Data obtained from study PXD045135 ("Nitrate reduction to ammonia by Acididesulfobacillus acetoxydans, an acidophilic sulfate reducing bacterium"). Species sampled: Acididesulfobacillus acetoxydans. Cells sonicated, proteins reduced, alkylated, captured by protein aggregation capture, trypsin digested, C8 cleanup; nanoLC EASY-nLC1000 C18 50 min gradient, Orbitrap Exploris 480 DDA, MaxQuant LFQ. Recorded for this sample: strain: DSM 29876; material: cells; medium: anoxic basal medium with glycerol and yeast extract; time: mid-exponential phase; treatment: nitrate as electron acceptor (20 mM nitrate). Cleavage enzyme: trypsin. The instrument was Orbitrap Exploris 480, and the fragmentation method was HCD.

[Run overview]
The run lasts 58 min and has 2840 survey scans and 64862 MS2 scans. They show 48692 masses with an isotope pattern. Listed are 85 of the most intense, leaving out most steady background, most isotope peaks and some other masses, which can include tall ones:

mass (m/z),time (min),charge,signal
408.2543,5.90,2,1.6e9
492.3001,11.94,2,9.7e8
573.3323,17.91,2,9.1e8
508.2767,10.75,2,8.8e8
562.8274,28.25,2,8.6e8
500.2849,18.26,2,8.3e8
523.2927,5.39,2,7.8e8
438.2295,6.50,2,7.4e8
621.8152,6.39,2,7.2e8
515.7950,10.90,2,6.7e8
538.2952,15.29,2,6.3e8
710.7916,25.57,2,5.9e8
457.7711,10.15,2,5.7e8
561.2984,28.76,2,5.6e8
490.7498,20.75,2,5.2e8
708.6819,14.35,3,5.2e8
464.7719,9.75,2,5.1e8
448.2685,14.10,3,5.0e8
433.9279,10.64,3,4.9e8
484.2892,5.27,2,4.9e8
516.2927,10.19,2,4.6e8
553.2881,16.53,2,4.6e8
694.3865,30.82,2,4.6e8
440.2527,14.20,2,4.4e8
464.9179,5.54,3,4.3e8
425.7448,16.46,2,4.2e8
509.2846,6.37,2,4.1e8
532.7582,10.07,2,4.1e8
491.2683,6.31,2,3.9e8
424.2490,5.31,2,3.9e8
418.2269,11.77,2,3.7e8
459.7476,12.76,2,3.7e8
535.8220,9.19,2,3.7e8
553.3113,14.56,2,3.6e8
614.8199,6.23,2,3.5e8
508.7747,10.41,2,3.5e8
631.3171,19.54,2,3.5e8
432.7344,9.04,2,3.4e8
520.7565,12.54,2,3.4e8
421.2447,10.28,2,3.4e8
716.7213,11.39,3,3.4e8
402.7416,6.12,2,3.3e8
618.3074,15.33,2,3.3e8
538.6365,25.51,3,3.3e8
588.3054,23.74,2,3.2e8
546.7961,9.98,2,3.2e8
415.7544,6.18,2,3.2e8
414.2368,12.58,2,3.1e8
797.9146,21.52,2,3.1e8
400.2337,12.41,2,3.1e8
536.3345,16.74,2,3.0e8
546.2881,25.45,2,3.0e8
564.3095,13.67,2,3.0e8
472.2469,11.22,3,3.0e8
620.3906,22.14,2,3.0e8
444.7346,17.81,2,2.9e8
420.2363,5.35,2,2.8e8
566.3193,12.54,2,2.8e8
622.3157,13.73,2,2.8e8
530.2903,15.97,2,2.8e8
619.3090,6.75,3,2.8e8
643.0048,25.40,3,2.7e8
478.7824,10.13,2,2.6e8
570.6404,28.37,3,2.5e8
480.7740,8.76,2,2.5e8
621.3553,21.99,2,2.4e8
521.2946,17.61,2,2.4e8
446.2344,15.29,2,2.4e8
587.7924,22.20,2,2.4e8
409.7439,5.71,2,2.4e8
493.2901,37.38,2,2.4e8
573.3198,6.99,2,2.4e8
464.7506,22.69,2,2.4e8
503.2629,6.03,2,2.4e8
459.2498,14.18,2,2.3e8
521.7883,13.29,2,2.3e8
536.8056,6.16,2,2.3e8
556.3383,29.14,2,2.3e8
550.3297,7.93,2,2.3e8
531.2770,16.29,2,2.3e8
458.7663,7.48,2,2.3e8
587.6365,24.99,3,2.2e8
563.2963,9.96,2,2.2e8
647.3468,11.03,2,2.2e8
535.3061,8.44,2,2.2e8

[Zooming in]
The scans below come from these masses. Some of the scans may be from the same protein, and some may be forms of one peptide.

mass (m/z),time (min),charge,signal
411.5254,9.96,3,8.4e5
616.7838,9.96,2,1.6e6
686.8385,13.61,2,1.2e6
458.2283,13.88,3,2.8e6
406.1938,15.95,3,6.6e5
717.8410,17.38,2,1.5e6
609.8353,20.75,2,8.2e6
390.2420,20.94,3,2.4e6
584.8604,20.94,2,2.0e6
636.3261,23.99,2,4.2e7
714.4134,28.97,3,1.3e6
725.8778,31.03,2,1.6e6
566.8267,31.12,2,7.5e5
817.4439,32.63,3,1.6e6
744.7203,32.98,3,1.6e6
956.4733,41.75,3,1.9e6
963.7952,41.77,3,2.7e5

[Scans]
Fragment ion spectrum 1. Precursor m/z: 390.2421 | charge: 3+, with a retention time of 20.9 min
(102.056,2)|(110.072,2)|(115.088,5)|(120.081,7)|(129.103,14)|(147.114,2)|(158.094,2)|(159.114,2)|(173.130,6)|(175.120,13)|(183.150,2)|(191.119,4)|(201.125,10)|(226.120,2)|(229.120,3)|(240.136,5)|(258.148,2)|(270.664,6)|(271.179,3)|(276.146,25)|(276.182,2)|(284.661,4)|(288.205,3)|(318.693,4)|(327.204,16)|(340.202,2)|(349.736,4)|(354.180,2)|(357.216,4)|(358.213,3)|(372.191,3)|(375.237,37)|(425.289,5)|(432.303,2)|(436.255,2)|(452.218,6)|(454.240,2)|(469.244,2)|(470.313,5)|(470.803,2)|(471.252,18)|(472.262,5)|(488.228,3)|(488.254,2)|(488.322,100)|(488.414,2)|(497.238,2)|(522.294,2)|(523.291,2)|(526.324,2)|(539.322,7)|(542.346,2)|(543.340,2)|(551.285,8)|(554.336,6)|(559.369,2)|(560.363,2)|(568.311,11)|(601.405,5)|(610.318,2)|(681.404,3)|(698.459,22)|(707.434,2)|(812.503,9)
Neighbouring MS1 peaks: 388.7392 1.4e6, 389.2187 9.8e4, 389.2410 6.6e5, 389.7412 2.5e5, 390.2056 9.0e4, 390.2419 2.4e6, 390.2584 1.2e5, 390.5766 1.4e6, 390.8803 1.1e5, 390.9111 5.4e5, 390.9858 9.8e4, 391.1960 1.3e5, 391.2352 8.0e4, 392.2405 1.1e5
Peak assignments: 175.12 is y(1) +R, 288.21 is y(2) +L, 375.24 is y(3) +S, 488.32 is y(4) +L, 601.41 is y(5) +L, 698.46 is y(6) +P, 349.74 is y(6)^2, 812.50 is y(7) +N, 470.80 is y(8)^2 +K, 229.12 is b(2) +VE, 357.22 is b(3) +K, 568.31 is b(5) +NP, 284.66 is b(5)^2, 158.09 is y(1)-NH3, 271.18 is y(2)-NH3, 358.21 is y(3)-NH3, 470.31 is y(4)-H2O, 526.32 is y(9)-H2O^2, 551.29 is b(5)-NH3, 276.15 is b(5)-NH3^2, 201.13 is a(2), 240.14 is int(EK-H2O), 258.15 is int(EK), 340.20 is int(KNP), 354.18 is int(EKN-H2O), 372.19 is int(EKN), 469.24 is int(EKNP), 102.06 is immonium E
Best hit: VEKNPLLSLR - almost certain, 99%

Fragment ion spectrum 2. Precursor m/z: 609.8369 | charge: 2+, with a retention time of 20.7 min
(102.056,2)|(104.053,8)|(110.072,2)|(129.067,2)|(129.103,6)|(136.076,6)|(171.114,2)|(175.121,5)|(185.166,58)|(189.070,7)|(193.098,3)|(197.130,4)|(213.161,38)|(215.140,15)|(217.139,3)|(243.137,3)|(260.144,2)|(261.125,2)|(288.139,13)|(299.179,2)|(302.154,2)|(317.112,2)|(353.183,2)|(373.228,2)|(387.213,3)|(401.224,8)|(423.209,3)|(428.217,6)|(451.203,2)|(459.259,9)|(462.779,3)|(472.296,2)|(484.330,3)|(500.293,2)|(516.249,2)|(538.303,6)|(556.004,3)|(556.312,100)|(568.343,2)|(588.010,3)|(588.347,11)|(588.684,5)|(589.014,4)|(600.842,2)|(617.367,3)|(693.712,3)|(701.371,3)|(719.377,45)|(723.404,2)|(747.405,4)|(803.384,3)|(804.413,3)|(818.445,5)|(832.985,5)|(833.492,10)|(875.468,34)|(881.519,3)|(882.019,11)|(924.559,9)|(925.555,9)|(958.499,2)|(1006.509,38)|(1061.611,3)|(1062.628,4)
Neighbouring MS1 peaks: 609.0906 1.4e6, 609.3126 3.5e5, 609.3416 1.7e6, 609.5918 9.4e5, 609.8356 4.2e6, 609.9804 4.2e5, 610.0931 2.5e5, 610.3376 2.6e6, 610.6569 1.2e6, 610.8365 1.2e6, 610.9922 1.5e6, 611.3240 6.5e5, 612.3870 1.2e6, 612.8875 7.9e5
Peak assignments: 459.26 is y(5), 556.31 is y(6) +P, 719.38 is y(7) +Y, 818.45 is y(8) +V, 875.47 is y(9) +G, 1006.51 is y(10) +M, 213.16 is b(2) +VI, 401.22 is b(4) +MG, 500.29 is b(5) +V, 129.10 is y(1)-H2O, 538.30 is y(6)-H2O, 701.37 is y(7)-H2O, 185.17 is a(2), 373.23 is a(4), 472.30 is a(5), 129.07 is int(AG), 189.07 is int(MG), 261.13 is int(YP), 288.14 is int(MGV), 302.15 is int(IMG), 353.18 is int(PPSA), 451.20 is int(MGVY), 104.05 is immonium M, 136.08 is immonium Y
Best hit: VIMGVYPPSAGK - almost certain, 99%

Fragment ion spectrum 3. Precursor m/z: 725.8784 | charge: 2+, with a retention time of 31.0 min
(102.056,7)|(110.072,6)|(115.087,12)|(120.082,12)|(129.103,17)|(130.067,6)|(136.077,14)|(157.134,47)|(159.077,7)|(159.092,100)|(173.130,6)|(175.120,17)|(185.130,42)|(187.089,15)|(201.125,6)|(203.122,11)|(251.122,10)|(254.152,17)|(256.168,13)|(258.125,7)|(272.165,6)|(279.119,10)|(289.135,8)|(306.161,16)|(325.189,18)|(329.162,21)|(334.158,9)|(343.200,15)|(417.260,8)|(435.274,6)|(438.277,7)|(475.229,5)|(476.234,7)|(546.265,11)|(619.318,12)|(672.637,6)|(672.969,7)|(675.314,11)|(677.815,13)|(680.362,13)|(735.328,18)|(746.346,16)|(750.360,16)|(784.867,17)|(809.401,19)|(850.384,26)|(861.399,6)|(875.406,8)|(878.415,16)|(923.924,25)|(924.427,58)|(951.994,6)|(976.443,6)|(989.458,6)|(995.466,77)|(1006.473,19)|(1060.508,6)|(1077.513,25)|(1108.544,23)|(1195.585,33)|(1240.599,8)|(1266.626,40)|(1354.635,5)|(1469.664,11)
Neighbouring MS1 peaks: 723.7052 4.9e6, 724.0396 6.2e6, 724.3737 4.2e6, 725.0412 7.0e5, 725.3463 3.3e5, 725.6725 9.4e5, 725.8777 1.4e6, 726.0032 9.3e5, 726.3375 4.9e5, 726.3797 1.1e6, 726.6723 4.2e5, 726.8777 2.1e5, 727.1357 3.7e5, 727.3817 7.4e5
Peak assignments: 175.12 is y(1) +R, 435.27 is y(3) +FI, 680.36 is y(5) +NM, 809.40 is y(6) +E, 924.43 is y(7) +D, 995.47 is y(8) +A, 1108.54 is y(9) +L, 1195.59 is y(10) +S, 1266.63 is y(11) +A, 185.13 is b(2) +AI, 256.17 is b(3) +A, 343.20 is b(4) +S, 546.27 is y(9)-NH3^2, 325.19 is b(4)-H2O, 438.28 is b(5)-H2O, 157.13 is a(2), 159.08 is int(AS), 173.13 is int(SL-CO), 201.13 is int(SL), 251.12 is int(MF-CO), 279.12 is int(MF), 102.06 is immonium E, 120.08 is immonium F
Best hit: AIASLADENMFIR - almost certain, 99%
Probable second peptide in the scan: AAWFMVDNYAQQMSDRNK/3 at m/z 725.67, with 329.16 is b(3), 417.26 is y(3), 476.23 is b(4), 619.32 is y(5), 750.36 is y(6), 878.42 is y(7), 1006.47 is y(8), 1077.51 is y(9)

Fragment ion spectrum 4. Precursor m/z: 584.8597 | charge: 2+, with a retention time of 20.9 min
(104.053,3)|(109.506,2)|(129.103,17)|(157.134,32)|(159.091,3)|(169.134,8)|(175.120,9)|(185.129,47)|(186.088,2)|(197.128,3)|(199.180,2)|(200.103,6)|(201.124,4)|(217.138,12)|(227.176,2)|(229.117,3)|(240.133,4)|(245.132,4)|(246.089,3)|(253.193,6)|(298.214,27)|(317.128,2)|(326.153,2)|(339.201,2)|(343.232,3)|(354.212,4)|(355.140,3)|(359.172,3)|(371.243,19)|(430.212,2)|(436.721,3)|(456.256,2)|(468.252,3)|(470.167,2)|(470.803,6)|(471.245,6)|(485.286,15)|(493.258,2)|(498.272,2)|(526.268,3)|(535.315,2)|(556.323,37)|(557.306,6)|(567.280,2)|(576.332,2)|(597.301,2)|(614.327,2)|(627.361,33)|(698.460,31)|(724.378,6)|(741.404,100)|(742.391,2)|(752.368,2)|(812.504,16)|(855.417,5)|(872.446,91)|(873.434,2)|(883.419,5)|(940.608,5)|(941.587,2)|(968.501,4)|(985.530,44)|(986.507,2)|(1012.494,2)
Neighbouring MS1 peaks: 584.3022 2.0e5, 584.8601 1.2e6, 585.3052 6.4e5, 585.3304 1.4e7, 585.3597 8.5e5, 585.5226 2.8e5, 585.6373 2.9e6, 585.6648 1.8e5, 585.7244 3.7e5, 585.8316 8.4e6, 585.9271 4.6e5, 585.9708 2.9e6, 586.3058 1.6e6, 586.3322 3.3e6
The same neutral mass as scan 1, at another charge and at about the same time. Shared peaks include scan 1's b(2), y(1), y(6), y(7) and y(8)^2.
Peak assignments: 175.12 is y(1) +R, 698.46 is y(6), 812.50 is y(7) +N, 940.61 is y(8) +K, 470.80 is y(8)^2, 229.12 is b(2) +VE, 339.20 is b(3)-H2O, 201.12 is a(2)
Best hit: VEKNPLLSLR - highly likely, 90%
Probable second peptide in the scan: ALLMNAANPVR/2 at m/z 585.33, with 185.13 is b(2), 298.21 is b(3), 371.24 is y(3), 485.29 is y(4), 556.32 is y(5), 627.36 is y(6), 741.40 is y(7), 872.45 is y(8), 985.53 is y(9)

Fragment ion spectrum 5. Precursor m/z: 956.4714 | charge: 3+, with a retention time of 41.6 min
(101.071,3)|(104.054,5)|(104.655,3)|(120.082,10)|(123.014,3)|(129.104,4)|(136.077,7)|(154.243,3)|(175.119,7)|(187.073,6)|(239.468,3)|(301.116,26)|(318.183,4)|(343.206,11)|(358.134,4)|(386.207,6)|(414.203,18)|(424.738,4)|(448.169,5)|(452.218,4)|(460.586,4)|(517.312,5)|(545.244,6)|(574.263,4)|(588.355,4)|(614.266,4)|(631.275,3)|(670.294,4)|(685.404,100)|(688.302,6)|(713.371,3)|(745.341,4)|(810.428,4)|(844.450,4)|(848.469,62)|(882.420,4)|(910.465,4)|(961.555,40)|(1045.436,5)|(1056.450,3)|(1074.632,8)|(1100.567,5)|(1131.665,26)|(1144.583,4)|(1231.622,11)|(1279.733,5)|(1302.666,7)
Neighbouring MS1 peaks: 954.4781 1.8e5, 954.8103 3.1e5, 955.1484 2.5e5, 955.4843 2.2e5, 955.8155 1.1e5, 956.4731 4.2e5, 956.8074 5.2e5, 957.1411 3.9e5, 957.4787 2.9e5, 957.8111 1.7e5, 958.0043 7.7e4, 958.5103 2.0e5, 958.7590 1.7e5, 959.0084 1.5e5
Peak assignments: 175.12 is y(1) +R, 517.31 is y(5), 588.36 is y(6) +A, 685.40 is y(7) +P, 343.21 is y(7)^2, 848.47 is y(8) +Y, 424.74 is y(8)^2, 961.56 is y(9) +L, 1074.63 is y(10) +L, 1131.67 is y(11) +G, 187.07 is b(2) +DA, 301.12 is b(3) +N, 414.20 is b(4) +L, 545.24 is b(5) +M, 844.45 is y(17)-NH3^2, 386.21 is a(4), 318.18 is int(FGL), 574.26 is int(PTGGNF), 104.05 is immonium M, 120.08 is immonium F, 136.08 is immonium Y
Best hit: DANLMNGDAFGGPTGGNFGLLYPAGTIAR - highly likely, 90%

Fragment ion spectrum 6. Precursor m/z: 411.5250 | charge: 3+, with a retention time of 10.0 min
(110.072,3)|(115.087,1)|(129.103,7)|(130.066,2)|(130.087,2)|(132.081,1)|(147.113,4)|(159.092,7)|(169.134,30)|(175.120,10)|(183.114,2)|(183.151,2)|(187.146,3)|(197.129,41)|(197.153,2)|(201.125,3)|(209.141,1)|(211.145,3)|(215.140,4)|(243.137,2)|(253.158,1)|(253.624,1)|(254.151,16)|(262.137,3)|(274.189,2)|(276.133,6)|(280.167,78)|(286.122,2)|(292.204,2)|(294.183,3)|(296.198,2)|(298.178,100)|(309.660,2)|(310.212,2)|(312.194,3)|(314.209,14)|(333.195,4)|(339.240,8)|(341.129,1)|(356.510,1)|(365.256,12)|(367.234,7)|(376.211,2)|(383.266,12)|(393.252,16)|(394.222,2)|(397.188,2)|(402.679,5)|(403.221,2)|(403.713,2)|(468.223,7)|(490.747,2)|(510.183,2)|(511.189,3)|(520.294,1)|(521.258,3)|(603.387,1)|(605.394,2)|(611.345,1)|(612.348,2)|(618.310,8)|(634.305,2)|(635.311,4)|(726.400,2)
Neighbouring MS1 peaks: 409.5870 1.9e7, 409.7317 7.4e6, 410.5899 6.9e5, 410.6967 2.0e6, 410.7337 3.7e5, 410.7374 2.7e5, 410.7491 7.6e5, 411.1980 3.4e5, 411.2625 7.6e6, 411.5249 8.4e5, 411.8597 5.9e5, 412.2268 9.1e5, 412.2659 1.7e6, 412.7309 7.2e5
Peak assignments: 147.11 is y(1) +K, 333.20 is y(2) +W, 521.26 is y(4) +GM, 618.31 is y(5) +P, 309.66 is y(5)^2, 397.19 is b(4), 468.22 is b(5) +A, 129.10 is y(1)-H2O, 130.09 is y(1)-NH3, 110.07 is immonium H, 159.09 is immonium W
Best hit: TSHAAM[+15.9949]PGMWK - highly likely, 90%

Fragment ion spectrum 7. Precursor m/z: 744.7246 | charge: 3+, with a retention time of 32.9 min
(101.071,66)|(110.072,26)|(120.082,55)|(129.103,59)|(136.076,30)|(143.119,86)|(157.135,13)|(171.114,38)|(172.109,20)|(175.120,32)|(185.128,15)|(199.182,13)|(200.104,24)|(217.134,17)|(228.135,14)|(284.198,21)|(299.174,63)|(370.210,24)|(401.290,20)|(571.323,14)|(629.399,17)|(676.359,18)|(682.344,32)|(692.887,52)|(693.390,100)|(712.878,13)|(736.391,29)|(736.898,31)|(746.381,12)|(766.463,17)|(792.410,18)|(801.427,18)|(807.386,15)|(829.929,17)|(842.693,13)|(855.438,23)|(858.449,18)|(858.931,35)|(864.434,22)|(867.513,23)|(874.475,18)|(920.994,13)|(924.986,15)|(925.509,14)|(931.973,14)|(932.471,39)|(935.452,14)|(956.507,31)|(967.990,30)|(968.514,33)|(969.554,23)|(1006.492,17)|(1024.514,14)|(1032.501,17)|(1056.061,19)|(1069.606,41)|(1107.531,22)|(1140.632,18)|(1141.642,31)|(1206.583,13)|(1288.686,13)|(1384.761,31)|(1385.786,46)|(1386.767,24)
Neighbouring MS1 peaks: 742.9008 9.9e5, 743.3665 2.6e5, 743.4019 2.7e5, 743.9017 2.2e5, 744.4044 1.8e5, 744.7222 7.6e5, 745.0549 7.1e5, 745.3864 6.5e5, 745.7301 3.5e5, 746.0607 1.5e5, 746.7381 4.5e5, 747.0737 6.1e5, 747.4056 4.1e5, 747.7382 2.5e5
Peak assignments: 175.12 is y(1) +R, 401.29 is y(3) +LI, 629.40 is y(5) +LD, 766.46 is y(6) +H, 867.51 is y(7) +T, 1069.61 is y(9) +TT, 1140.63 is y(10) +A, 1384.76 is y(12) +PF, 692.89 is y(12)^2, 736.39 is y(13)^2 +S, 858.45 is y(15)^2 +DE, 931.97 is y(16)^2 +F, 171.11 is b(2) +AV, 299.17 is b(3) +Q, 370.21 is b(4) +A, 858.93 is b(16)^2, 792.41 is y(14)-NH3^2, 143.12 is a(2), 101.07 is immonium Q, 110.07 is immonium H, 120.08 is immonium F, 736.90 is y(13)^2 M+1
Best hit: AVQAFDESPFATTTHLDLIR - highly likely, 90%

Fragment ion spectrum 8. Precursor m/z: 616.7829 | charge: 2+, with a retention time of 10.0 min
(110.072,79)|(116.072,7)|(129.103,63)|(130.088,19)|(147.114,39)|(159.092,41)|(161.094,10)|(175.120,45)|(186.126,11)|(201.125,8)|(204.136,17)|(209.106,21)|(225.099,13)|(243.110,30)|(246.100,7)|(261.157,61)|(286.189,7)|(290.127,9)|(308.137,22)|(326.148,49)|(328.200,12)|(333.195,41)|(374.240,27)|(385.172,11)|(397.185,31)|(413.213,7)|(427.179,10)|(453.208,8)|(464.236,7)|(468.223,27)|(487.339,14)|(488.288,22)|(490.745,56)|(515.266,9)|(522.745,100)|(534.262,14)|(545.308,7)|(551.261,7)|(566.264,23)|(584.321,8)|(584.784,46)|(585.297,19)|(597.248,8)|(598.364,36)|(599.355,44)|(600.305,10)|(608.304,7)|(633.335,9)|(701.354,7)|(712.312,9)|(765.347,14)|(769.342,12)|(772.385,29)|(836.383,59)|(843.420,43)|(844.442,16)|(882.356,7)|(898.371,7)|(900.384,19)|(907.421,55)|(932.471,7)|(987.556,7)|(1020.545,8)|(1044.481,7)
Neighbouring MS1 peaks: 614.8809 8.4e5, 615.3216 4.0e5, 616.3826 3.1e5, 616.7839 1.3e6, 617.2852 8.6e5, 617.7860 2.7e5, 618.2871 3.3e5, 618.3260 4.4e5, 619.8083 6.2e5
The same neutral mass as scan 6, in a different charge state and at about the same time. Recurring here: that scan's b(4), b(5), y(1) and y(2).
Peak assignments: 147.11 is y(1) +K, 333.20 is y(2) +W, 464.24 is y(3) +M, 765.35 is y(6) +M[+15.9949]PG, 836.38 is y(7) +A, 907.42 is y(8) +A, 1044.48 is y(9) +H, 522.75 is y(9)^2, 566.26 is y(10)^2 +S, 326.15 is b(3) +TSH, 397.19 is b(4) +A, 468.22 is b(5) +A, 308.14 is b(6)^2 +M[+15.9949], 712.31 is b(7) +P, 769.34 is b(8) +G, 385.17 is b(8)^2, 900.38 is b(9) +M, 129.10 is y(1)-H2O, 130.09 is y(1)-NH3, 772.39 is y(7)-CH4SO, 843.42 is y(8)-CH4SO, 490.75 is y(9)-CH4SO^2, 534.26 is y(10)-CH4SO^2, 551.26 is b(6)-CH4SO, 597.25 is b(6)-H2O, 161.09 is a(2), 584.78 is precursor-CH4SO^2, 209.11 is int(HA), 225.10 is int(SH), 427.18 is int(HAAM[+15.9949]), 110.07 is immonium H, 159.09 is immonium W
Best hit: TSHAAM[+15.9949]PGMWK - highly likely, 85%; or TSHAAMPGM[+15.9949]WK - less likely, 10%
Positional isomers that this scan does not fully resolve.

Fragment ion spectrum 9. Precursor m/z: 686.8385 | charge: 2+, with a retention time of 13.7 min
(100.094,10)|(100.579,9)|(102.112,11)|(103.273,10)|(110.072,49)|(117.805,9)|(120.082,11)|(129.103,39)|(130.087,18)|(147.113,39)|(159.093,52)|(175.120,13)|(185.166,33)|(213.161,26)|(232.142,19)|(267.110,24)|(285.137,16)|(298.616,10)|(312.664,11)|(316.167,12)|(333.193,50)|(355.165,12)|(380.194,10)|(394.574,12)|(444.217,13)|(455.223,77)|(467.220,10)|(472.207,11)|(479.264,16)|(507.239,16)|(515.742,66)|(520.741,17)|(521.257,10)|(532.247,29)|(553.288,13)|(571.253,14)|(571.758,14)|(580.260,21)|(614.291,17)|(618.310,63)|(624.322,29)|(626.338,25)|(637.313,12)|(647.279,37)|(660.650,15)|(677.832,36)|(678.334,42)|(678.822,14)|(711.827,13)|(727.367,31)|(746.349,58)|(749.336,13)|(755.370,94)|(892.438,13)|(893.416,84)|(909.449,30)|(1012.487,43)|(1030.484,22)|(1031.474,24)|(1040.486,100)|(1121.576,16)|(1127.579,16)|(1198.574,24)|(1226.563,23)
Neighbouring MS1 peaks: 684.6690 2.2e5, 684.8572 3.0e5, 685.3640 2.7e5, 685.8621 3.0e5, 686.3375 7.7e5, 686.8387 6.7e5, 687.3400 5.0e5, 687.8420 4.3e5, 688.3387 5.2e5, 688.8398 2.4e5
Relative to scan 6, this peptide measures about 140.11 Da heavier. Recurring here: scan 6's y(1), y(2), y(4) and y(5).
Peak assignments: 147.11 is y(1) +K, 333.19 is y(2) +W, 521.26 is y(4) +GM, 618.31 is y(5) +P, 553.29 is b(5), 624.32 is b(6) +A, 312.66 is b(6)^2, 755.37 is b(7) +M, 909.45 is b(9) +PG, 455.22 is b(9)^2, 1040.49 is b(10) +M, 520.74 is b(10)^2, 1226.56 is b(11) +W, 129.10 is y(1)-H2O, 130.09 is y(1)-NH3, 316.17 is y(2)-NH3, 727.37 is a(7), 1012.49 is a(10), 1198.57 is a(11), 677.83 is precursor-H2O^2, 678.33 is precursor-NH3^2, 472.21 is int(PGMW), 110.07 is immonium H, 159.09 is immonium W
Best hit: RTSHAAMPGMWK - almost certain, 99%

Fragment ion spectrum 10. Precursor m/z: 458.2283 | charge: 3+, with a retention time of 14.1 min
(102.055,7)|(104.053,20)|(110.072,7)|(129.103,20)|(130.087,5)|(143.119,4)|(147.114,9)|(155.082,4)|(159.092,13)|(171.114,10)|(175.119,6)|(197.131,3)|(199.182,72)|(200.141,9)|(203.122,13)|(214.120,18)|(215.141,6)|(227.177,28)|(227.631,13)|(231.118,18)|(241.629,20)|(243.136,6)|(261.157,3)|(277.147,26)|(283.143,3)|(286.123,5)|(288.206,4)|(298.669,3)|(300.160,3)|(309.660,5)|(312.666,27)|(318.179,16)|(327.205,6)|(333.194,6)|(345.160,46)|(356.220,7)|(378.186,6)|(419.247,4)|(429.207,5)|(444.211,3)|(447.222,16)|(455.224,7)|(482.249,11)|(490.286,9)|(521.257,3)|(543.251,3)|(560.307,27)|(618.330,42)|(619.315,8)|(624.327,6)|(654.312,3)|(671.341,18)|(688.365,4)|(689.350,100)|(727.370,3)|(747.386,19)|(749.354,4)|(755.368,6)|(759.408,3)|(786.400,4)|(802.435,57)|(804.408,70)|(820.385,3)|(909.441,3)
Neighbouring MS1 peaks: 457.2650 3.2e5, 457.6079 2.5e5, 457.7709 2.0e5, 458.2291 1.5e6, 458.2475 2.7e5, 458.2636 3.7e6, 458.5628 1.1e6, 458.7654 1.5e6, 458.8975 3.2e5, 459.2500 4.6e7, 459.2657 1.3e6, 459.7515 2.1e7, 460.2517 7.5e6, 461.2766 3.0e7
The same neutral mass as scan 9, in a different charge state and at about the same time. Shared peaks include scan 9's b(6), b(6)^2, b(7), b(9), b(9)^2, y(1), y(2) and y(4).
Peak assignments: 147.11 is y(1) +K, 333.19 is y(2) +W, 521.26 is y(4) +GM, 309.66 is y(5)^2 +P, 749.35 is y(6) +M, 820.39 is y(7) +A, 482.25 is b(4), 241.63 is b(4)^2, 277.15 is b(5)^2 +A, 624.33 is b(6) +A, 312.67 is b(6)^2, 755.37 is b(7) +M, 378.19 is b(7)^2, 909.44 is b(9) +PG, 455.22 is b(9)^2, 129.10 is y(1)-H2O, 130.09 is y(1)-NH3, 727.37 is a(7), 286.12 is int(MPG), 104.05 is immonium M, 110.07 is immonium H, 159.09 is immonium W
Best hit: RTSHAAMPGMWK - almost certain, 99%
Probable second peptide in the scan: ILEIEGNK/2 at m/z 458.26, with 227.18 is b(2), 261.16 is y(2), 318.18 is y(3), 356.22 is b(3), 447.22 is y(4), 560.31 is y(5), 689.35 is y(6), 802.44 is y(7)

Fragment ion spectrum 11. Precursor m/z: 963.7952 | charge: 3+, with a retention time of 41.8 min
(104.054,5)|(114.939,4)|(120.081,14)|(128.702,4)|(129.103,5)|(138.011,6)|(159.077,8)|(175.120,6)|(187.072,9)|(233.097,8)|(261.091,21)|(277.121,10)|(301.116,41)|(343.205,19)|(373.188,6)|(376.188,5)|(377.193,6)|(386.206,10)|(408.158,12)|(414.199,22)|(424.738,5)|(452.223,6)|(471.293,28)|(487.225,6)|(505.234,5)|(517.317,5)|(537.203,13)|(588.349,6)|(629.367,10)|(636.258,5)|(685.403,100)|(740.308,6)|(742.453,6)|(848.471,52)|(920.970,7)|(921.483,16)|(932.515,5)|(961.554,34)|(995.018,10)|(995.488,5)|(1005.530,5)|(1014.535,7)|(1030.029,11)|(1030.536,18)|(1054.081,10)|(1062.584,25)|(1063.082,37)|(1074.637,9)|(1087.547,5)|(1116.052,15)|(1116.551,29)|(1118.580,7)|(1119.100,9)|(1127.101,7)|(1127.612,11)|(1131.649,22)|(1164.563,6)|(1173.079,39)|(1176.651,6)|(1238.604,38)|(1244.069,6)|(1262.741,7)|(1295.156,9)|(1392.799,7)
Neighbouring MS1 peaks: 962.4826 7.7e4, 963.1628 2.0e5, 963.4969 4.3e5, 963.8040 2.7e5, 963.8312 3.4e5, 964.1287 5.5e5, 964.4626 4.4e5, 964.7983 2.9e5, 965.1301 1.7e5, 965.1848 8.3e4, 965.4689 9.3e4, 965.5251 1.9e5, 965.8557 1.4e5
Peak assignments: no ion series assigned
Best hit: none found

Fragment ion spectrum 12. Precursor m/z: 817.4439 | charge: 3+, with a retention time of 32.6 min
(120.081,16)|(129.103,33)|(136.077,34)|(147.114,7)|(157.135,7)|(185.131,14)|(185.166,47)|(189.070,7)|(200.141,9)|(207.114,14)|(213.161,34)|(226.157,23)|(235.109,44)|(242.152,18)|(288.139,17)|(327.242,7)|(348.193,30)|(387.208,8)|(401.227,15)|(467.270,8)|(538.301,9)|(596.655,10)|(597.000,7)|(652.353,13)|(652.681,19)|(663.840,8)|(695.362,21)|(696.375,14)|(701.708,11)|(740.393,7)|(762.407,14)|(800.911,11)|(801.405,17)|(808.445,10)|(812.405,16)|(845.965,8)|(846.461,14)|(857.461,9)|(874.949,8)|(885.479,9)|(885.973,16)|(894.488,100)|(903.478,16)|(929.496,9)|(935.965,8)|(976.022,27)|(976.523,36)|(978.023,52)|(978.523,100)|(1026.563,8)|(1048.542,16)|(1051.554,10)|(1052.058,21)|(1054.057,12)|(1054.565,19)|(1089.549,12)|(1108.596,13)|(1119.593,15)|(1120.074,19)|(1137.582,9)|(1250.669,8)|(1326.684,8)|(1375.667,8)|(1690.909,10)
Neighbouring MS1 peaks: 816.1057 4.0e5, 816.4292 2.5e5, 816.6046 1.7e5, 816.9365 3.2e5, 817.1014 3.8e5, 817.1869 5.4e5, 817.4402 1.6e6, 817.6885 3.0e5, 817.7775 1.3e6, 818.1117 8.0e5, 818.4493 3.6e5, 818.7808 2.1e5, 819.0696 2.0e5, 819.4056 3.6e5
Against scan 2, the neutral mass is about 1231.65 Da heavier. Shared peaks include scan 2's b(2) and b(4). Shifted by that mass: scan 2's y(5) to 1690.91 (y(16) here).
Peak assignments: 147.11 is y(1) +K, 762.41 is y(7), 1137.58 is y(10) +FLD, 1250.67 is y(11) +I, 1690.91 is y(16), 845.97 is y(16)^2, 894.49 is y(17)^2 +P, 976.02 is y(18)^2 +Y, 1054.06 is y(20)^2 +GV, 1119.59 is y(21)^2 +M, 213.16 is b(2) +VI, 401.23 is b(4) +MG, 857.46 is b(8), 1051.55 is b(20)^2, 129.10 is y(1)-H2O, 885.48 is y(17)-H2O^2, 885.97 is y(17)-NH3^2, 1054.57 is b(11)-H2O, 185.17 is a(2), 288.14 is int(MGV), 538.30 is int(PPSAGK), 120.08 is immonium F, 136.08 is immonium Y, 846.46 is y(16)^2 M+1, 976.52 is y(18)^2 M+1, 1052.06 is b(20)^2 M+1
Best hit: VIMGVYPPSAGKIFLDGQDITTK - almost certain, 99%

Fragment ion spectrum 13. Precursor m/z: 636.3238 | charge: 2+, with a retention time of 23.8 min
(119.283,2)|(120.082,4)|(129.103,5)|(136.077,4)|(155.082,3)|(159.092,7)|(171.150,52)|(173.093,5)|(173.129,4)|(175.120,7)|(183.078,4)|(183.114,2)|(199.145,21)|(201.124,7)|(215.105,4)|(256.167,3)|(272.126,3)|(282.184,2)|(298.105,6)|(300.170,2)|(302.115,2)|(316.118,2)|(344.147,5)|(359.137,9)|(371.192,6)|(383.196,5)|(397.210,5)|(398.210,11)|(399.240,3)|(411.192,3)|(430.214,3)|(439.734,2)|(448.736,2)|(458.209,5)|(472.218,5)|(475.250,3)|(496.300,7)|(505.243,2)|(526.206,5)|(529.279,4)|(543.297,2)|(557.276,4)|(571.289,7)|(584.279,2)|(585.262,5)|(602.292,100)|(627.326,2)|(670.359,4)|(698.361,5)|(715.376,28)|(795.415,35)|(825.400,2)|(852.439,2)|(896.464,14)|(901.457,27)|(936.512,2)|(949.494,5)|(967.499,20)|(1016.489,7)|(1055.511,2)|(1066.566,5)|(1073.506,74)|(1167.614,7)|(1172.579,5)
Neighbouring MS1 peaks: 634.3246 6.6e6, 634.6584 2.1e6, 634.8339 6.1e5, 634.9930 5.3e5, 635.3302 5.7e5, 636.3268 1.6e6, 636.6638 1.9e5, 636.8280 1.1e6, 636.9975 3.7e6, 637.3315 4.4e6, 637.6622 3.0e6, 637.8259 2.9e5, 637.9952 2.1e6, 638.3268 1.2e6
Peak assignments: 175.12 is y(1) +R, 505.24 is y(4) +SNE, 602.29 is y(5) +P, 715.38 is y(6) +L, 901.46 is y(7) +W, 1016.49 is y(8) +D, 1073.51 is y(9) +G, 1172.58 is y(10) +V, 199.15 is b(2) +VV, 256.17 is b(3) +G, 371.19 is b(4) +D, 557.28 is b(5) +W, 670.36 is b(6) +L, 584.28 is y(5)-H2O, 585.26 is y(5)-NH3, 171.15 is a(2), 529.28 is a(5), 627.33 is precursor-H2O^2, 272.13 is int(VGD), 300.17 is int(WL), 302.12 is int(DW), 359.14 is int(GDW), 458.21 is int(VGDW), 472.22 is int(GDWL), 159.09 is immonium W
Best hit: VVGDWLPSNER - almost certain, 99%
Probable second peptide in the scan: EADIDVVTVATPSDLHAR/3 at m/z 637.00, with 316.12 is b(3), 496.30 is y(4), 698.36 is y(6), 795.42 is y(7), 896.46 is y(8), 967.50 is y(9), 1066.57 is y(10), 1167.61 is y(11)

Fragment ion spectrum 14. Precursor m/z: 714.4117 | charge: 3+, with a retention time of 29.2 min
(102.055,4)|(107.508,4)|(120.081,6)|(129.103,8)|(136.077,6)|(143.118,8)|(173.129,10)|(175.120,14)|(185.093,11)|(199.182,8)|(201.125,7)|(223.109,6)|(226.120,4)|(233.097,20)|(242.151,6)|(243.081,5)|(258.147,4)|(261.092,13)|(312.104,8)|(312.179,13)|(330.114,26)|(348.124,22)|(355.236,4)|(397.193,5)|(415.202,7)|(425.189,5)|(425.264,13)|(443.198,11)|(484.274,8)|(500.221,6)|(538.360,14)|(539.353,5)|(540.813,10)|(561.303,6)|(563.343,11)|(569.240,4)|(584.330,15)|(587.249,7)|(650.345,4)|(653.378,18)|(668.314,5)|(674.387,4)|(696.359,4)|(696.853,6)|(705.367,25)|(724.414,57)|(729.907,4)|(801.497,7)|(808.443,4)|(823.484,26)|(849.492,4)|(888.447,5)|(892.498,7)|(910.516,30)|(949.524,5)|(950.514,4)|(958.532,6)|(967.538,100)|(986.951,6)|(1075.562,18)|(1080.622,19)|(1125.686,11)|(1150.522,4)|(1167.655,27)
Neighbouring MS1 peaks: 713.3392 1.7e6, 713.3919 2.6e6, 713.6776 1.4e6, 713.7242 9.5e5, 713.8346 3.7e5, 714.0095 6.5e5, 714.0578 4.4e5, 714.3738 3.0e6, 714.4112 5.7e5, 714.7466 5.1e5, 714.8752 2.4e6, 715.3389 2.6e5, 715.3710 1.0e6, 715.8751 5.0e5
Peak assignments: 175.12 is y(1) +R, 801.50 is y(8), 1125.69 is y(12), 563.34 is y(12)^2, 729.91 is y(15)^2 +FGE, 355.24 is b(4), 949.52 is y(21)-NH3^2, 199.18 is a(2), 102.06 is immonium E, 120.08 is immonium F
Best hit: LLGATAGVFGEPAGVTGVAGLKR - highly likely, 90%
Probable second peptide in the scan: EMSLGSVADIIHR/2 at m/z 714.37, with 261.09 is b(2), 312.18 is y(2), 348.12 is b(3), 425.26 is y(3), 653.38 is y(5), 724.41 is y(6), 823.48 is y(7), 910.52 is y(8), 967.54 is y(9), 1080.62 is y(10), 1167.66 is y(11)

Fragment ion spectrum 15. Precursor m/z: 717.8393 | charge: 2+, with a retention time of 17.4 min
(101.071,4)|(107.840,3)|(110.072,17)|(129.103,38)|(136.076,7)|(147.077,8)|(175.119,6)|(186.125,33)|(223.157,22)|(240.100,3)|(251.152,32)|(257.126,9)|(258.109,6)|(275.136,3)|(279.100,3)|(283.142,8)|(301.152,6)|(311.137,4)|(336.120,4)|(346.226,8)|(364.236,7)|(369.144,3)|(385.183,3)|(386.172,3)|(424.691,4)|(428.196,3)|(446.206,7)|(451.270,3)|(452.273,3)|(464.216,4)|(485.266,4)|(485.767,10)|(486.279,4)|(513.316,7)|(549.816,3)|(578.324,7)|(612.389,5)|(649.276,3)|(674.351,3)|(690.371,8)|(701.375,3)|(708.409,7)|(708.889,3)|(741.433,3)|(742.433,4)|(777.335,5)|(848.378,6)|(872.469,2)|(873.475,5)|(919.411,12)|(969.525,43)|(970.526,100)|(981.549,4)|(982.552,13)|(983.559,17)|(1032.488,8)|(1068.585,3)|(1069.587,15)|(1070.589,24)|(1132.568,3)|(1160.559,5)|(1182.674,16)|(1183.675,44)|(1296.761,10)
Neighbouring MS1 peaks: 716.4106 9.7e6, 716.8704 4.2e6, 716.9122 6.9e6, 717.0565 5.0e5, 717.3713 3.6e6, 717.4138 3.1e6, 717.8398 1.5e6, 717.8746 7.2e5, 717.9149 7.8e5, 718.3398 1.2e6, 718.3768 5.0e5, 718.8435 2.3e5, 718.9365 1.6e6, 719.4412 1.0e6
Peak assignments: 147.08 is y(1) +Q, 275.14 is y(2) +Q, 649.28 is b(5), 777.34 is b(6) +Q, 848.38 is b(7) +A, 424.69 is b(7)^2, 919.41 is b(8) +A, 1032.49 is b(9) +L, 1160.56 is b(10) +Q, 257.13 is y(2)-H2O, 258.11 is y(2)-NH3, 385.18 is y(3)-H2O, 386.17 is y(3)-NH3, 101.07 is immonium Q, 110.07 is immonium H, 136.08 is immonium Y
Best hit: HAYNYQAALQQQ - highly likely, 90%
Probable second peptide in the scan: YDGKPMEVGPLAR/2 at m/z 716.87, with 175.12 is y(1), 279.10 is b(2), 336.12 is b(3), 464.22 is b(4), 513.32 is y(5), 612.39 is y(6), 741.43 is y(7), 872.47 is y(8), 969.53 is y(9)

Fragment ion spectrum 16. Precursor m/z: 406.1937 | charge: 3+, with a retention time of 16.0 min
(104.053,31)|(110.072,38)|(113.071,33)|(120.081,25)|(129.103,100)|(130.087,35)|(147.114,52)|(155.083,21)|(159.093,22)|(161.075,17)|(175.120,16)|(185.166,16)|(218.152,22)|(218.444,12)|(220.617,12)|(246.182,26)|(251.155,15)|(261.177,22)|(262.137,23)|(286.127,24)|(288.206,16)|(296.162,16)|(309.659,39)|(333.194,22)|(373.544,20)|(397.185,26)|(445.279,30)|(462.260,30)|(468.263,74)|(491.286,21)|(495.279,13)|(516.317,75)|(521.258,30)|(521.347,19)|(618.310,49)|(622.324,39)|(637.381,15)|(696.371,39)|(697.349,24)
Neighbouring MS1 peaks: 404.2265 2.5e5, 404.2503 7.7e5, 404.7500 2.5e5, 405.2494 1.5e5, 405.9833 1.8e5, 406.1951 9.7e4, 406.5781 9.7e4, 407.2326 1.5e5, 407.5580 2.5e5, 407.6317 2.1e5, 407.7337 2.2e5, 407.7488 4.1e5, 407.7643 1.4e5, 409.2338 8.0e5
Compared with scan 8, this peptide measures about 15.99 Da lighter. The peaks in common include scan 8's b(4), y(1) and y(2).
Peak assignments: 147.11 is y(1) +K, 333.19 is y(2) +W, 521.26 is y(4) +GM, 618.31 is y(5) +P, 309.66 is y(5)^2, 397.19 is b(4), 129.10 is y(1)-H2O, 130.09 is y(1)-NH3, 104.05 is immonium M, 110.07 is immonium H, 159.09 is immonium W
Best hit: TSHAAMPGMWK - almost certain, 99%

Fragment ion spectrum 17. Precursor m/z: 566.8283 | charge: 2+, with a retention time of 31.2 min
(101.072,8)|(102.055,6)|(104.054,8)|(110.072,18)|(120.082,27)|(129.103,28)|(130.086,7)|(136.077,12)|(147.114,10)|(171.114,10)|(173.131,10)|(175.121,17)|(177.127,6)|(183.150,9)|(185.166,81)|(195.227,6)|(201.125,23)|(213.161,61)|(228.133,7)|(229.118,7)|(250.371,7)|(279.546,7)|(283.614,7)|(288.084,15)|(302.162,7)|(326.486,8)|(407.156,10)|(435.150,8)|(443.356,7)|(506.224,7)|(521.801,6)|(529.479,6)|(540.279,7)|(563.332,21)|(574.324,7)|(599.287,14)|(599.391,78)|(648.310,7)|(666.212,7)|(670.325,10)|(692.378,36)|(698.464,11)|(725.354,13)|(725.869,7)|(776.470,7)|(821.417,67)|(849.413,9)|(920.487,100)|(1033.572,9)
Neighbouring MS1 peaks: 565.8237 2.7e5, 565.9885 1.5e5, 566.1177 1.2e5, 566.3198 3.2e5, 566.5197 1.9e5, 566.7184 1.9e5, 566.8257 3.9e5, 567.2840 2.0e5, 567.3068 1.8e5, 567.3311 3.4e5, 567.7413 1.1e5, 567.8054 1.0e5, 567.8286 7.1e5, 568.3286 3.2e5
Peak assignments: 175.12 is y(1) +R, 563.33 is y(4) +LFQ, 692.38 is y(5) +E, 821.42 is y(6) +E, 920.49 is y(7) +V, 1033.57 is y(8) +L, 213.16 is b(2) +VL, 185.17 is a(2), 201.13 is int(VE-CO), 229.12 is int(VE), 101.07 is immonium Q, 102.06 is immonium E, 120.08 is immonium F
Best hit: VLVEELFQR - almost certain, 99%

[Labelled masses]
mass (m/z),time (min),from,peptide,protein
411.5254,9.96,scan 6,TSHAAM[+15.9949]PGMWK,Hexuronate transporter (A0A8S0WHB7)
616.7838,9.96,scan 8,TSHAAM[+15.9949]PGMWK (site uncertain),Hexuronate transporter (A0A8S0WHB7)
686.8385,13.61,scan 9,RTSHAAMPGMWK,Hexuronate transporter (A0A8S0WHB7)
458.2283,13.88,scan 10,RTSHAAMPGMWK,Hexuronate transporter (A0A8S0WHB7)
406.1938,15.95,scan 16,TSHAAMPGMWK,Hexuronate transporter (A0A8S0WHB7)
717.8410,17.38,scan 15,HAYNYQAALQQQ,Hexuronate transporter (A0A8S0WHB7)
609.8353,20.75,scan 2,VIMGVYPPSAGK,ABC transporter (A0A8S0X5K1)
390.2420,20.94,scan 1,VEKNPLLSLR,Prokaryotic membrane lipoprotein lipid attachment site profile (A0A8S0WXX1)
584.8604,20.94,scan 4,VEKNPLLSLR,Prokaryotic membrane lipoprotein lipid attachment site profile (A0A8S0WXX1)
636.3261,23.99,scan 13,VVGDWLPSNER,Hexuronate transporter (A0A8S0WHB7)
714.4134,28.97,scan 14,LLGATAGVFGEPAGVTGVAGLKR,Threonine synthase (A0A8S0WHY0)
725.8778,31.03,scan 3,AIASLADENMFIR,Superfamilies 1 and 2 helicase C-terminal domain protein (A0A8S0WN38)
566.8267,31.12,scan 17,VLVEELFQR,Superfamilies 1 and 2 helicase C-terminal domain protein (A0A8S0WN38)
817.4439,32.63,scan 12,VIMGVYPPSAGKIFLDGQDITTK,ABC transporter (A0A8S0X5K1)
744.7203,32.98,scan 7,AVQAFDESPFATTTHLDLIR,Superfamilies 1 and 2 helicase C-terminal domain protein (A0A8S0WN38)
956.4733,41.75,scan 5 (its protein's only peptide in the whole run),DANLMNGDAFGGPTGGNFGLLYPAGTIAR,lgt (rests on one peptide)
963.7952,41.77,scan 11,not assigned,-

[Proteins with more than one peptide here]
- Scans 2 and 12: 2 peptides of ABC transporter (DEACI_2398, A0A8S0X5K1). These scans cover residues 49-71 of its 249 residues.
- Scans 3, 7 and 17: 3 peptides of Superfamilies 1 and 2 helicase C-terminal domain protein (DEACI_1657, A0A8S0WN38). These scans cover residues 216-235, 318-326 and 562-574 of its 750 residues.
- Scans 6, 8, 9, 10, 13, 15 and 16: 4 peptides of Hexuronate transporter (DEACI_1743, A0A8S0WHB7). These scans cover residues 124-134, 222-233 and 431-442 of its 442 residues.